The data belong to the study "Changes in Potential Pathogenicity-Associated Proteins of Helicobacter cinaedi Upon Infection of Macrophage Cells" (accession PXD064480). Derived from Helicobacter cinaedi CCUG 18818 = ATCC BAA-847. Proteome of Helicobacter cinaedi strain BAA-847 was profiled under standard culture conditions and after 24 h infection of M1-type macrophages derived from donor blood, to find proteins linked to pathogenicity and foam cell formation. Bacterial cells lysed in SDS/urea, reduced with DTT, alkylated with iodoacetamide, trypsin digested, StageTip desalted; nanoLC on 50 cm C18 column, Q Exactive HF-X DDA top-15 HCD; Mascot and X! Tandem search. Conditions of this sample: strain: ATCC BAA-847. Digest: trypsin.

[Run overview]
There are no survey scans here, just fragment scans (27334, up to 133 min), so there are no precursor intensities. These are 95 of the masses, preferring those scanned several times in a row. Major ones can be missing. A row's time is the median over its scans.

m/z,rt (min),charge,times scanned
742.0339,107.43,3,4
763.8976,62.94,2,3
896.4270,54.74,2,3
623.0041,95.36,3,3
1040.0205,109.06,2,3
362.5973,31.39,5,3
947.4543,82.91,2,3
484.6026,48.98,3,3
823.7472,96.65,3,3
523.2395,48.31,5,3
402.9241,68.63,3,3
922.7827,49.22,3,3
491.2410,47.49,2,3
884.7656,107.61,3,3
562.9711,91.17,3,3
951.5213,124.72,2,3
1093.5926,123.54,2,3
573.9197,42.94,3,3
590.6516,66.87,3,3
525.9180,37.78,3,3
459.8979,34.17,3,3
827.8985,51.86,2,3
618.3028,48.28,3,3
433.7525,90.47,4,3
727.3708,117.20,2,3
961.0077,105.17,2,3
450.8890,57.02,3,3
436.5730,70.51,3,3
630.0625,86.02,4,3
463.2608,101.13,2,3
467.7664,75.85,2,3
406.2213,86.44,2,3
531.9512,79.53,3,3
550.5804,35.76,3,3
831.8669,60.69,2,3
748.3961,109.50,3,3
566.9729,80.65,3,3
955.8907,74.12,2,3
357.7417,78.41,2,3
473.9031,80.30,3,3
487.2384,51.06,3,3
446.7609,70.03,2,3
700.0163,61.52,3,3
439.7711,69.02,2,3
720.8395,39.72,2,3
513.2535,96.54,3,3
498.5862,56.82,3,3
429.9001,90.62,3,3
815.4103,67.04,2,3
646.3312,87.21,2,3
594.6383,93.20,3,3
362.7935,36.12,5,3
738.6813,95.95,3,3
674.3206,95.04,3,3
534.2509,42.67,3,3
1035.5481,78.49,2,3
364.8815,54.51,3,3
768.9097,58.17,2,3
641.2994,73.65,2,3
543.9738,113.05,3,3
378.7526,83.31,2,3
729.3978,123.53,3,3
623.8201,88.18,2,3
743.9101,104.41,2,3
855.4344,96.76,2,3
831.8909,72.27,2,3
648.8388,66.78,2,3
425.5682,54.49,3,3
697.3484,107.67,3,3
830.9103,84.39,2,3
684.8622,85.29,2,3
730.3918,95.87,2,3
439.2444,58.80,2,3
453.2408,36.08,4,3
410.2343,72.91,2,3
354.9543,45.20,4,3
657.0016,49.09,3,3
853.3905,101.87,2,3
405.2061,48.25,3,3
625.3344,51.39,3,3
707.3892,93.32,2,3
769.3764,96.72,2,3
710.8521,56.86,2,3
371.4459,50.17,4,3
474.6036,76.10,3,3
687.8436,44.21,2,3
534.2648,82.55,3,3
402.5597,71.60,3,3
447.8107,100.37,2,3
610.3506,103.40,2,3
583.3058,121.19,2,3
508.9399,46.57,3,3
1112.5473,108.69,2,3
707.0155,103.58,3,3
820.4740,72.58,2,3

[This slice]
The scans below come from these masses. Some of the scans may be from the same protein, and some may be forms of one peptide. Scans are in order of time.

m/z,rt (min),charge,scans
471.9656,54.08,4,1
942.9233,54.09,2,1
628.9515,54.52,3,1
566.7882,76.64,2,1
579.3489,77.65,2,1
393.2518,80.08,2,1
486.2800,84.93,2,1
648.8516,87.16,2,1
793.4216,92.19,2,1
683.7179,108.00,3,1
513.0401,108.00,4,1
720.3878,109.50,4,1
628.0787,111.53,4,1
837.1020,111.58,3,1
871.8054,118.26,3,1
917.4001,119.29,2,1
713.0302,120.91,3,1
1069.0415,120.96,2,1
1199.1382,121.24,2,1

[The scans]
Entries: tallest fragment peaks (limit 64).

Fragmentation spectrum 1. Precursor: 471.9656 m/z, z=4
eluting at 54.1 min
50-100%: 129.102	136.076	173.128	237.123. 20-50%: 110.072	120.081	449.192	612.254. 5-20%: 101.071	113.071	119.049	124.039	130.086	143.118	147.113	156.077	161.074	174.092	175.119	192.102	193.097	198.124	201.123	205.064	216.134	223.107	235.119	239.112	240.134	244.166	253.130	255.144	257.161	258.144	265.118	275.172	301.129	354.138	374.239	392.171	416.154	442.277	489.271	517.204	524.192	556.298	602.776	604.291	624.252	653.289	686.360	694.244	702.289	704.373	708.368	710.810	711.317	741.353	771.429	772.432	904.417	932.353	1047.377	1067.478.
Leading candidate: TYSLDTHYYHDDVQK
P(correct): 99%
Labelled peaks: 101.071 Imm-Q, 110.072 Imm-H, 129.102 y1-H2O, 130.086 y1-NH3, 136.076 Imm-Y, 147.113 y1, 237.123 a2, 257.161 y2-H2O, 258.144 y2-NH3, 265.118 b2, 275.172 y2, 354.138 DTH internal, 374.239 y3, 416.154 YHD internal, 489.271 y4, 517.204 DTHY internal, 602.776 y9(2+), 604.291 y5, 653.289 y10(2+), 702.289 y11-NH3(2+), 710.810 y11(2+), 711.317 y11(2+)+i, 741.353 y6, 904.417 y7, 1067.478 y8

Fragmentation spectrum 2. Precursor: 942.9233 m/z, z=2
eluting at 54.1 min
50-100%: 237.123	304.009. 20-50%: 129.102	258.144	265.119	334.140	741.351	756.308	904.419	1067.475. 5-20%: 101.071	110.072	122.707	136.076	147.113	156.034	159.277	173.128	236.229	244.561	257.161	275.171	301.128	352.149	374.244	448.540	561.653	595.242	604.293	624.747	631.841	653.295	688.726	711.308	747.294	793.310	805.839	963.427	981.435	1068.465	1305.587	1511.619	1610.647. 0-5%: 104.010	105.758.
The same neutral mass as scan 1, in a different charge state and at about the same time. Shared peaks include that scan's y1, y2, y3, y5, y6, y7, y8 and y10(2+).
Leading candidate: TYSLDTHYYHDDVQK
P(correct): 99%
Labelled peaks: 101.071 Imm-Q, 110.072 Imm-H, 129.102 y1-H2O, 136.076 Imm-Y, 147.113 y1, 237.123 a2, 257.161 y2-H2O, 258.144 y2-NH3, 265.119 b2, 275.171 y2, 301.128 HY internal, 334.140 b3-H2O, 352.149 b3, 374.244 y3, 604.293 y5, 653.295 y10(2+), 741.351 y6, 747.294 b12-H2O(2+), 756.308 b12(2+), 805.839 b13(2+), 904.419 y7, 963.427 b8-H2O, 981.435 b8, 1067.475 y8, 1305.587 y10, 1511.619 b12

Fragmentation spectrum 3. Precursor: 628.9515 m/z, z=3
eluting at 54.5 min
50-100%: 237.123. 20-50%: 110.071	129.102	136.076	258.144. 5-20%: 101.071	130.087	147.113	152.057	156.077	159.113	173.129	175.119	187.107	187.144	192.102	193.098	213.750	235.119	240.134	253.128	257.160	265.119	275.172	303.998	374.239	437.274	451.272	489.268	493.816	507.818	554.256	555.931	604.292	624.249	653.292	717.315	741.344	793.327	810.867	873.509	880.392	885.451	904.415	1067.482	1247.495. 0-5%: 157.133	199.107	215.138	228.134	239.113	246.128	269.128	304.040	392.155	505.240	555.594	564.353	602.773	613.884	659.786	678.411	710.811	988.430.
Same neutral mass as scan 1, in a different charge state and at about the same time. Shared peaks include scan 1's y4, y5, y6, y7, y8, y9(2+), y10(2+) and y11(2+).
Leading candidate: TYSLDTHYYHDDVQK
P(correct): 99%
Labelled peaks: 101.071 Imm-Q, 110.071 Imm-H, 129.102 y1-H2O, 130.087 y1-NH3, 136.076 Imm-Y, 147.113 y1, 228.134 VQ internal, 237.123 a2, 239.113 TH internal, 257.160 y2-H2O, 258.144 y2-NH3, 265.119 b2, 275.172 y2, 374.239 y3, 489.268 y4, 602.773 y9(2+), 604.292 y5, 653.292 y10(2+), 710.811 y11(2+), 741.344 y6, 810.867 y13(2+), 904.415 y7, 1067.482 y8

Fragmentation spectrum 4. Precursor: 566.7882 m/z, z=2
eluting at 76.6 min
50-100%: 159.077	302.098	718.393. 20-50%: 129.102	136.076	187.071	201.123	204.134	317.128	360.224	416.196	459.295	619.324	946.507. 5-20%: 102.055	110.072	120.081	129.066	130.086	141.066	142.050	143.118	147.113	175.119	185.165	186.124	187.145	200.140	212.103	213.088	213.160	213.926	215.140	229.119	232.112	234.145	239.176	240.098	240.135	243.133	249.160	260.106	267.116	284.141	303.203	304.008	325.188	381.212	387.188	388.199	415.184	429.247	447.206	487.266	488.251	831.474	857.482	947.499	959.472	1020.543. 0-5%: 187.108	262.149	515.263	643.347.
Leading candidate: no confident match

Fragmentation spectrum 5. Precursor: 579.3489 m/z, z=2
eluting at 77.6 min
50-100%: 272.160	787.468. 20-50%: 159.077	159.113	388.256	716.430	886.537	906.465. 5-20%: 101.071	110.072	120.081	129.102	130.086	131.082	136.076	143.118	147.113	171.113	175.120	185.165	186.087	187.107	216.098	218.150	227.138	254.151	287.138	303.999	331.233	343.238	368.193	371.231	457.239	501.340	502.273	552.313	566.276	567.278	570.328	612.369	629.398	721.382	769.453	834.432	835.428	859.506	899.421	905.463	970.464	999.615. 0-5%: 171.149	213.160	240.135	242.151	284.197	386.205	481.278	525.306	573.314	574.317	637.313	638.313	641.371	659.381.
Leading candidate: TGLVASQLGLAK
P(correct): 99%
Labelled peaks: 101.071 Imm-Q, 129.102 y1-H2O, 130.086 y1-NH3, 131.082 a2, 143.118 GL-CO internal, 147.113 y1, 159.077 b2, 171.113 GL internal, 185.165 LV-CO internal, 213.160 LV internal, 216.098 SQ internal, 218.150 y2, 242.151 QL internal, 254.151 b3-H2O, 272.160 b3, 284.197 LVA internal, 331.233 y3, 371.231 b4, 386.205 VASQ internal, 388.256 y4, 501.340 y5, 612.369 y6-NH3, 629.398 y6, 716.430 y7, 769.453 y8-H2O, 787.468 y8, 886.537 y9, 999.615 y10

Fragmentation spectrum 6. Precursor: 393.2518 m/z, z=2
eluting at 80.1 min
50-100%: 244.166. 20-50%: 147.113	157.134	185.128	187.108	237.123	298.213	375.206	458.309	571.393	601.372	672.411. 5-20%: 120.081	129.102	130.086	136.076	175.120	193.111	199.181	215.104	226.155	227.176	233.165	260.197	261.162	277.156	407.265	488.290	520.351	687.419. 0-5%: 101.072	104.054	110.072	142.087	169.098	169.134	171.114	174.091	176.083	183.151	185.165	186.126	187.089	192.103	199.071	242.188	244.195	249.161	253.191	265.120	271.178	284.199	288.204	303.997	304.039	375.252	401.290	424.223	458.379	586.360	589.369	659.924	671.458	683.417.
Leading candidate: LALLMPK
P(correct): 99%
Labelled peaks: 104.054 Imm-M, 129.102 y1-H2O, 130.086 y1-NH3, 147.113 y1, 157.134 a2, 185.128 b2, 199.181 LL-CO internal, 226.155 y2-H2O, 227.176 LL internal, 244.166 y2, 298.213 b3, 375.206 y3, 488.290 y4, 601.372 y5, 672.411 y6

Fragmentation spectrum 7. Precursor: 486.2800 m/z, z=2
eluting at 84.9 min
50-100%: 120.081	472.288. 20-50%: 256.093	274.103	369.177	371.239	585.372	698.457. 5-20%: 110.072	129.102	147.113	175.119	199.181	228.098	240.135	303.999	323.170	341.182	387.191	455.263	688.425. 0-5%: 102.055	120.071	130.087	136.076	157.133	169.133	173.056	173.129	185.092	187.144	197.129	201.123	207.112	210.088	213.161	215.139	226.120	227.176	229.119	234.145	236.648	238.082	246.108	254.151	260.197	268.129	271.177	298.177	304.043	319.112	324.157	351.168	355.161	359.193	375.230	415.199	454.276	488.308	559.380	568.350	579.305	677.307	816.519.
Leading candidate: N(deam)GTLIPSIR
P(correct): 99%
Labelled peaks: 173.056 b2, 173.129 SI-CO internal, 175.119 y1, 185.092 PS internal, 187.144 TL-CO internal, 197.129 TL-H2O internal, 199.181 LI-CO internal, 201.123 SI internal, 215.139 TL internal, 227.176 LI internal, 236.648 y4(2+), 246.108 a3, 256.093 b3-H2O, 271.177 y2-NH3, 274.103 b3, 298.177 IPS internal, 359.193 a4, 369.177 b4-H2O, 387.191 b4, 454.276 y4-H2O, 455.263 y4-NH3, 472.288 y4, 568.350 y5-NH3, 585.372 y5, 698.457 y6

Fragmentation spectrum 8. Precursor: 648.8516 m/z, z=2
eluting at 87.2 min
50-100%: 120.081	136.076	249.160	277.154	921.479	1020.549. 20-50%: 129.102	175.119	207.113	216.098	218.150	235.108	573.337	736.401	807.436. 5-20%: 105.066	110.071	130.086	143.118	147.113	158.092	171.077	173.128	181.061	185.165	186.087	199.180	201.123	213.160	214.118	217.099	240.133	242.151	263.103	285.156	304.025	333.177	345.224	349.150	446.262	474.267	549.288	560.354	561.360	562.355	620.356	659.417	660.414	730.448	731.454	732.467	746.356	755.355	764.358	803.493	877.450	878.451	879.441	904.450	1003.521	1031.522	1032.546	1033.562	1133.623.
Leading candidate: YLVNAYVEVAR
P(correct): 99%
Labelled peaks: 136.076 Imm-Y, 158.092 y1-NH3, 175.119 y1, 185.165 LV-CO internal, 186.087 NA internal, 207.113 AY-CO internal, 213.160 LV internal, 214.118 VN internal, 235.108 AY internal, 249.160 a2, 277.154 b2, 285.156 VNA internal, 345.224 y3, 349.150 NAY internal, 474.267 y4, 573.337 y5, 736.401 y6, 807.436 y7, 904.450 y8-NH3, 921.479 y8, 1003.521 y9-NH3, 1020.549 y9, 1133.623 y10

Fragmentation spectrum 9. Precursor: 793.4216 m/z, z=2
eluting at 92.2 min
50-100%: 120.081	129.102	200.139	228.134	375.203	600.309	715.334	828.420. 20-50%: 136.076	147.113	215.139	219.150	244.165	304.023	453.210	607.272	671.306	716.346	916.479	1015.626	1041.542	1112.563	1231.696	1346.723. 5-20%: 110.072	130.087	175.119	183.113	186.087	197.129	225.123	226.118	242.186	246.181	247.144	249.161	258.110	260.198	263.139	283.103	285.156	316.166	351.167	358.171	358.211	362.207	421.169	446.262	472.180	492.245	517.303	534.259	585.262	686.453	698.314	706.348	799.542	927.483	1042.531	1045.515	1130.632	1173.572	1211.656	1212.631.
Leading candidate: NLFVANVIN(deam)NQNPK
P(correct): 95%
Labelled peaks: 120.081 Imm-F, 129.102 y1-H2O, 130.087 y1-NH3, 147.113 y1, 186.087 AN internal, 200.139 a2, 219.150 FV-CO internal, 228.134 b2, 244.165 y2, 247.144 FV internal, 285.156 VAN internal, 358.171 b3-NH3, 358.211 y3, 375.203 b3, 472.180 N(deam)NQN internal, 600.309 y5, 698.314 y6-NH3, 715.334 y6, 828.420 y7, 927.483 y8, 1041.542 y9, 1112.563 y10, 1211.656 y11

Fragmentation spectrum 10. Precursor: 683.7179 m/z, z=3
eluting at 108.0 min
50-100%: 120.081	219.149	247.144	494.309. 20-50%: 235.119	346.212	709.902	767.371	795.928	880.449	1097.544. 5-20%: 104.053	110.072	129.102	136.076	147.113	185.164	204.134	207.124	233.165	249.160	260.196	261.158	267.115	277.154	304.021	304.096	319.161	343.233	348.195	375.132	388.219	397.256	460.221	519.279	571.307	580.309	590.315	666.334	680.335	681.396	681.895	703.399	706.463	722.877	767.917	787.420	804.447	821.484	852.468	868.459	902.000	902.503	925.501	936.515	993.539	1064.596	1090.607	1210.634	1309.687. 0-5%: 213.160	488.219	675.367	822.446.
Leading candidate: VFVLGN(deam)GPSLKDDVIPHIK
P(correct): 98%
Labelled peaks: 110.072 Imm-H, 120.081 Imm-F, 129.102 y1-H2O, 147.113 y1, 185.164 VL-CO internal, 207.124 PH-CO internal, 213.160 VL internal, 219.149 a2, 235.119 PH internal, 247.144 b2, 260.196 y2, 346.212 b3, 397.256 y3, 494.309 y4, 681.396 y12(2+), 681.895 y12(2+)+i, 706.463 y6, 709.902 y13(2+), 787.420 y15-NH3(2+), 795.928 y15(2+), 821.484 y7, 852.468 y16(2+), 902.000 y17(2+), 902.503 y17(2+)+i, 936.515 y8, 1210.634 b12-H2O

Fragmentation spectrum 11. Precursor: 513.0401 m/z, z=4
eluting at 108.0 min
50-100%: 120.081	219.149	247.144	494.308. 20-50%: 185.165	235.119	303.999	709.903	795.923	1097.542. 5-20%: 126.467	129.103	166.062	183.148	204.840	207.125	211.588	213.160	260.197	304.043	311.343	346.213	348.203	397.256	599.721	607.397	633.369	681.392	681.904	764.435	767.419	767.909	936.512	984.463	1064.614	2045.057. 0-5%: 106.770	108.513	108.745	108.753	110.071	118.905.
Same neutral mass as scan 10, at another charge and at about the same time. Recurring here: scan 10's b3, y2, y3, y4, y8, y12(2+), y13(2+) and y15(2+).
Leading candidate: VFVLGN(deam)GPSLKDDVIPHIK
P(correct): 90%
Labelled peaks: 110.071 Imm-H, 120.081 Imm-F, 129.103 y1-H2O, 185.165 VL-CO internal, 207.125 PH-CO internal, 213.160 VL internal, 219.149 a2, 235.119 PH internal, 247.144 b2, 260.197 y2, 346.213 b3, 348.203 IPH internal, 397.256 y3, 494.308 y4, 607.397 y5, 681.392 y12(2+), 709.903 y13(2+), 767.419 y14(2+), 795.923 y15(2+), 936.512 y8, 1064.614 y9

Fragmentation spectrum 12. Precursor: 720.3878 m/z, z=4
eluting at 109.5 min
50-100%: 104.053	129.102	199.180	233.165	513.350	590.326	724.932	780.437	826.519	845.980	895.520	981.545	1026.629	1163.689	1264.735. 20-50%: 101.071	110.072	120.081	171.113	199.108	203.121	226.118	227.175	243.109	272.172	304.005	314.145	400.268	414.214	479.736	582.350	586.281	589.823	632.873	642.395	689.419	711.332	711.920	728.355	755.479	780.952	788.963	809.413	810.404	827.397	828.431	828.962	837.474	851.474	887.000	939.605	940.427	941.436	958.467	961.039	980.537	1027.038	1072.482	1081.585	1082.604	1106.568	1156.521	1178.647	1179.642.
Leading candidate: QLKNEDVMMVNQAITHSLALEIKPR
P(correct): 99%
Labelled peaks: 101.071 a1, 104.053 Imm-M, 110.072 Imm-H, 243.109 NQ internal, 272.172 y2, 314.145 NQA internal, 400.268 y3, 414.214 b7(2+), 479.736 b8(2+), 513.350 y4, 582.350 y10(2+), 586.281 b10-NH3(2+), 632.873 y11(2+), 642.395 y5, 689.419 y12(2+), 711.332 b6-NH3, 724.932 y13(2+), 728.355 b6, 755.479 y6, 788.963 y14(2+), 809.413 b7-H2O, 810.404 b7-NH3, 826.519 y7, 837.474 y15-NH3(2+), 845.980 y15(2+), 887.000 y16-NH3(2+), 895.520 y16(2+), 939.605 y8, 941.436 b8-NH3, 958.467 b8, 961.039 y17(2+), 1026.629 y9, 1072.482 b9-NH3, 1163.689 y10, 1264.735 y11

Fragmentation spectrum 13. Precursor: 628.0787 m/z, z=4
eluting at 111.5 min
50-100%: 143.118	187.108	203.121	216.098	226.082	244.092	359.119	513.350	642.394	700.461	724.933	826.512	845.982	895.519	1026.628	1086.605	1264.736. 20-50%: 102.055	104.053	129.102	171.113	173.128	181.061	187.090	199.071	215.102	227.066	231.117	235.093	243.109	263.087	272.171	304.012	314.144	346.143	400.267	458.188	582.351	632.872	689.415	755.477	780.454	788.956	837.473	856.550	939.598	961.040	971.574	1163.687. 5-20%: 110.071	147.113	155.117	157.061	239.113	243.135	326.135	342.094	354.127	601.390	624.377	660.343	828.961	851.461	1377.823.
Compared with scan 12, this peptide measures about 369.24 Da lighter. Recurring here: scan 12's y11, y11(2+), y12(2+), y13(2+), y14(2+), y15(2+), y16(2+) and y17(2+). Shifted by that mass: that scan's b6 to 359.119 (b3 here).
Leading candidate: NEDVMMVNQAITHSLALEIKPR
P(correct): 99%
Labelled peaks: 102.055 Imm-E, 104.053 Imm-M, 110.071 Imm-H, 187.108 DV-CO internal, 203.121 VM-CO internal, 215.102 DV internal, 216.098 a2, 226.082 b2-H2O, 227.066 b2-NH3, 231.117 VM internal, 235.093 MM-CO internal, 239.113 TH internal, 243.109 NQ internal, 243.135 LE internal, 244.092 b2, 263.087 MM internal, 272.171 y2, 314.144 NQA internal, 342.094 b3-NH3, 346.143 DVM internal, 359.119 b3, 400.267 y3, 458.188 b4, 513.350 y4, 582.351 y10(2+), 624.377 y5-H2O, 632.872 y11(2+), 642.394 y5, 689.415 y12(2+), 724.933 y13(2+), 755.477 y6, 780.454 y14-NH3(2+), 788.956 y14(2+), 826.512 y7, 837.473 y15-NH3(2+), 845.982 y15(2+), 895.519 y16(2+), 939.598 y8, 961.040 y17(2+), 1026.628 y9, 1163.687 y10, 1264.736 y11, 1377.823 y12

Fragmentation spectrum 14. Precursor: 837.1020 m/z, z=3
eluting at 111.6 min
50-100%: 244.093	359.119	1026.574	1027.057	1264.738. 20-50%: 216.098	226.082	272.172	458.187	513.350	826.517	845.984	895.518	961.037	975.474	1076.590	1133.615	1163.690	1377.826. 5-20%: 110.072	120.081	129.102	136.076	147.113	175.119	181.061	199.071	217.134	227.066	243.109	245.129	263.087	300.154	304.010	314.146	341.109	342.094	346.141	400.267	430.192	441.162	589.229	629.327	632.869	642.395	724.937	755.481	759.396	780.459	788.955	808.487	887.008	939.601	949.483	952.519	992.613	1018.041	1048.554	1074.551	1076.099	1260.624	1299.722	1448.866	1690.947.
The same neutral mass as scan 13, at another charge and at about the same time. Recurring here: that scan's y11, y11(2+), y12, y13(2+), y14(2+), y15(2+), y16(2+) and y17(2+).
Leading candidate: NEDVMMVNQAITHSLALEIKPR
P(correct): 99%
Labelled peaks: 110.072 Imm-H, 175.119 y1, 216.098 a2, 226.082 b2-H2O, 227.066 b2-NH3, 243.109 NQ internal, 244.093 b2, 263.087 MM internal, 272.172 y2, 314.146 NQA internal, 341.109 b3-H2O, 342.094 b3-NH3, 346.141 DVM internal, 359.119 b3, 400.267 y3, 430.192 a4, 441.162 b4-NH3, 458.187 b4, 513.350 y4, 589.229 b5, 632.869 y11(2+), 642.395 y5, 724.937 y13(2+), 755.481 y6, 780.459 y14-NH3(2+), 788.955 y14(2+), 826.517 y7, 845.984 y15(2+), 887.008 y16-NH3(2+), 895.518 y16(2+), 939.601 y8, 952.519 y17-NH3(2+), 961.037 y17(2+), 1018.041 y18-NH3(2+), 1026.574 y18(2+), 1076.099 y19(2+), 1133.615 y20(2+), 1163.690 y10, 1264.738 y11, 1377.826 y12, 1448.866 y13, 1690.947 y15

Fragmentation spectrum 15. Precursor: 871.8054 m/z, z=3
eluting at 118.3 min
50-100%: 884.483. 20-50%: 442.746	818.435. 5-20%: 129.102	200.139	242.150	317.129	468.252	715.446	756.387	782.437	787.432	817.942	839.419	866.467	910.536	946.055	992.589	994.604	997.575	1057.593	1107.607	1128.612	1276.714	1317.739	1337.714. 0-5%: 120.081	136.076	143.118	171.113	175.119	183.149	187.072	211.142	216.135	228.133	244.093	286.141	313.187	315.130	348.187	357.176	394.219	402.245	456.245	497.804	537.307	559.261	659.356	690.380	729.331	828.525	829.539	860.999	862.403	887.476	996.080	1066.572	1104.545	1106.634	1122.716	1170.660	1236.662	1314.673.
Leading candidate: SKLSSVLGDLGIADQMLPPTLQGSGK picked at isotope +1
P(correct): 90%
Labelled peaks: 129.102 y1-H2O, 216.135 b2, 242.150 GIA internal, 286.141 LGD internal, 315.130 ADQ internal, 348.187 y4, 357.176 GIAD internal, 394.219 y8(2+), 442.746 y9(2+), 537.307 PPTLQ internal, 690.380 y7, 715.446 b7, 787.432 y8, 866.467 y9-H2O, 884.483 y9, 887.476 b9, 997.575 y10, 1057.593 b11, 1128.612 y11, 1170.660 b12

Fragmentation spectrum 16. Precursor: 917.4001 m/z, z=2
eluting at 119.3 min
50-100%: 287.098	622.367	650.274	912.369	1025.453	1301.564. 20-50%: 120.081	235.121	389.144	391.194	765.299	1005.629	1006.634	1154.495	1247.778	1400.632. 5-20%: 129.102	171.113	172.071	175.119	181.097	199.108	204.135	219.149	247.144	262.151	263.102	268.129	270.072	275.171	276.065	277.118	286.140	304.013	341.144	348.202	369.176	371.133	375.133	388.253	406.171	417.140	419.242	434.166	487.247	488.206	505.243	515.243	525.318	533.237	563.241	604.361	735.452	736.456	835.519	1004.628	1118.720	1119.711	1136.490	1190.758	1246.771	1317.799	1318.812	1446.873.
Leading candidate: GNDFVFEIFDSGDESR
P(correct): 99%
Labelled peaks: 120.081 Imm-F, 172.071 b2, 175.119 y1, 219.149 FV-CO internal, 247.144 FV internal, 262.151 y2, 263.102 DF internal, 270.072 b3-NH3, 277.118 FE internal, 287.098 b3, 391.194 y3, 406.171 a4, 417.140 b4-NH3, 434.166 b4, 488.206 y4-H2O, 505.243 a5, 533.237 b5, 563.241 y5, 650.274 y6, 765.299 y7, 912.369 y8, 1025.453 y9, 1136.490 y10-H2O, 1154.495 y10, 1301.564 y11, 1400.632 y12

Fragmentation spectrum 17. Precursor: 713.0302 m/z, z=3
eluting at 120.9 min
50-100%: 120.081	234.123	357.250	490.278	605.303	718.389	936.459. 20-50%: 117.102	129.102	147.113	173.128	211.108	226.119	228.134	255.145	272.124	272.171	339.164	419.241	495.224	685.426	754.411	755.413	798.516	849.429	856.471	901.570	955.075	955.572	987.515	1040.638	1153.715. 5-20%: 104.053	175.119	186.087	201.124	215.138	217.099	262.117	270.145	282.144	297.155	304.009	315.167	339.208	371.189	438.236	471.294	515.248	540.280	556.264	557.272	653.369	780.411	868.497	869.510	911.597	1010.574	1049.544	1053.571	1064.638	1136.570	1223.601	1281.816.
Leading candidate: NFPQISNLSSISMIDAFPR
P(correct): 99%
Labelled peaks: 104.053 Imm-M, 120.081 Imm-F, 175.119 y1, 234.123 a2, 255.145 y2-NH3, 262.117 b2, 272.171 y2, 419.241 y3, 490.278 y4, 540.280 PQISN internal, 605.303 y5, 718.389 y6, 849.429 y7, 936.459 y8, 1049.544 y9, 1136.570 y10, 1223.601 y11
Probable co-eluting peptide: VQSLANELKLEILTLNPLK, charge 3, m/z 712.76; its peaks: 147.113 y1, 228.134 b2, 315.167 b3, 357.250 y3, 471.294 y4, 685.426 y6, 911.597 y8, 1040.638 y9, 1153.715 y10, 1281.816 y11

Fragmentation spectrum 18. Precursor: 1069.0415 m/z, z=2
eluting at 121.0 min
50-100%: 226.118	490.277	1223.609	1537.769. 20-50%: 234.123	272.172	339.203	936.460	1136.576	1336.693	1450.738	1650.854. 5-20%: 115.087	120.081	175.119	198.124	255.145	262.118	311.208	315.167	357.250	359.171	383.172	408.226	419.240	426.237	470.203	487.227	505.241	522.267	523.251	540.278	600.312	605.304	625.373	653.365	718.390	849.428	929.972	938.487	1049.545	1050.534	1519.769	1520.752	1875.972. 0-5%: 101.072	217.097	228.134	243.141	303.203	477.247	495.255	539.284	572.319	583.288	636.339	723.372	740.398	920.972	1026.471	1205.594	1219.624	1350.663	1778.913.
The same neutral mass as scan 17, in a different charge state and at about the same time. Recurring here: scan 17's y4, y5, y6, y7, y8, y9, y10 and y11.
Leading candidate: NFPQISNLSSISMIDAFPR
P(correct): 99%
Labelled peaks: 101.072 Imm-Q, 120.081 Imm-F, 175.119 y1, 198.124 PQ-CO internal, 226.118 PQ internal, 228.134 NL internal, 234.123 a2, 255.145 y2-NH3, 262.118 b2, 272.172 y2, 315.167 ISN internal, 339.203 PQI internal, 359.171 b3, 419.240 y3, 426.237 PQIS internal, 470.203 b4-NH3, 487.227 b4, 490.277 y4, 540.278 PQISN internal, 572.319 a5, 583.288 b5-NH3, 600.312 b5, 605.304 y5, 653.365 PQISNL internal, 718.390 y6, 849.428 y7, 929.972 y17-NH3(2+), 936.460 y8, 938.487 y17(2+), 1049.545 y9, 1136.576 y10, 1205.594 y11-H2O, 1223.609 y11, 1336.693 y12, 1450.738 y13, 1519.769 y14-H2O, 1520.752 y14-NH3, 1537.769 y14, 1650.854 y15, 1778.913 y16, 1875.972 y17

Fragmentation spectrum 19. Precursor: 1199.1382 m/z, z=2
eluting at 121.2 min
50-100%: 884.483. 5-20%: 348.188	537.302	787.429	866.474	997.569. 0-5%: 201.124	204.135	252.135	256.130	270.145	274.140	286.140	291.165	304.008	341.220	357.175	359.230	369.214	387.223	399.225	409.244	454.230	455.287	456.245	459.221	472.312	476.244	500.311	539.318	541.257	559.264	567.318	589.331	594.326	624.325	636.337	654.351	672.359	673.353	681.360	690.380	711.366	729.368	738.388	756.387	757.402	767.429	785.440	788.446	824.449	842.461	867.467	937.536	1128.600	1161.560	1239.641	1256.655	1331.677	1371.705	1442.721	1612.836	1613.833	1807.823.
Leading candidate: LSSVLGDLGIADQMLPPTLQGSGK
P(correct): 99%
Labelled peaks: 201.124 b2, 204.135 y2, 270.145 b3-H2O, 274.140 y3-NH3, 286.140 LGD internal, 291.165 y3, 348.188 y4, 357.175 GIAD internal, 359.230 a4, 369.214 b4-H2O, 387.223 b4, 399.225 LGDL internal, 409.244 LPPT internal, 459.221 y5-NH3, 472.312 a5, 476.244 y5, 500.311 b5, 537.302 PPTLQ internal, 539.318 b6-H2O, 589.331 y6, 594.326 PPTLQG internal, 654.351 b7-H2O, 672.359 b7, 673.353 y7-NH3, 690.380 y7, 767.429 b8-H2O, 785.440 b8, 787.429 y8, 824.449 b9-H2O, 842.461 b9, 866.474 y9-H2O, 867.467 y9-NH3, 884.483 y9, 937.536 b10-H2O, 997.569 y10, 1128.600 y11, 1239.641 y12-NH3, 1256.655 y12, 1371.705 y13, 1442.721 y14, 1612.836 y16, 1613.833 y16+i

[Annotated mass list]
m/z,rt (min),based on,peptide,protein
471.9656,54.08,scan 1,TYSLDTHYYHDDVQK,DUF115 domain-containing protein (A0AAI8QG90)
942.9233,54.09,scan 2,TYSLDTHYYHDDVQK,DUF115 domain-containing protein (A0AAI8QG90)
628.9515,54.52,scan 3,TYSLDTHYYHDDVQK,DUF115 domain-containing protein (A0AAI8QG90)
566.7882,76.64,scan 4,unlabelled,-
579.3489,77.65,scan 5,TGLVASQLGLAK,Periplasmic protein (A0AAI8MKM8)
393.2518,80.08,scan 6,LALLMPK,Periplasmic protein (A0AAI8MKM8)
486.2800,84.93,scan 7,N(deam)GTLIPSIR,DUF115 domain-containing protein (A0AAI8QG90)
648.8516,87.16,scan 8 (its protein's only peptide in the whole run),YLVNAYVEVAR,glnP (rests on one peptide)
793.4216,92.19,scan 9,NLFVANVIN(deam)NQNPK,Periplasmic protein (A0AAI8MKM8)
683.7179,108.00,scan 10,VFVLGN(deam)GPSLKDDVIPHIK,DUF115 domain-containing protein (A0AAI8QG90)
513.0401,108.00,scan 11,VFVLGN(deam)GPSLKDDVIPHIK,DUF115 domain-containing protein (A0AAI8QG90)
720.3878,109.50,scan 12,QLKNEDVMMVNQAITHSLALEIKPR,DUF115 domain-containing protein (A0AAI8QG90)
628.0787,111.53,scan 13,NEDVMMVNQAITHSLALEIKPR,DUF115 domain-containing protein (A0AAI8QG90)
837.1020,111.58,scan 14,NEDVMMVNQAITHSLALEIKPR,DUF115 domain-containing protein (A0AAI8QG90)
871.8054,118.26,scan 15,SKLSSVLGDLGIADQMLPPTLQGSGK picked at isotope +1,Periplasmic protein (A0AAI8MKM8)
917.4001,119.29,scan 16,GNDFVFEIFDSGDESR,Periplasmic protein (A0AAI8MKM8)
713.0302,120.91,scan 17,NFPQISNLSSISMIDAFPR,DUF115 domain-containing protein (A0AAI8QG90)
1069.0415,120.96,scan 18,NFPQISNLSSISMIDAFPR,DUF115 domain-containing protein (A0AAI8QG90)
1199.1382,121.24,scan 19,LSSVLGDLGIADQMLPPTLQGSGK,Periplasmic protein (A0AAI8MKM8)

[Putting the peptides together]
- Scans 1, 2, 3, 7, 10, 11, 12, 13, 14, 17 and 18: 6 peptides of DUF115 domain-containing protein (HCBAA847_1174, A0AAI8QG90). These scans cover residues 27-35, 44-87, 223-237 and 264-282 of its 295 residues.
- Scans 5, 6, 9, 15, 16 and 19: 6 peptides of Periplasmic protein (HCBAA847_0190, A0AAI8MKM8). These scans cover residues 82-107, 110-116, 138-153, 297-308 and 336-349 of its 416 residues.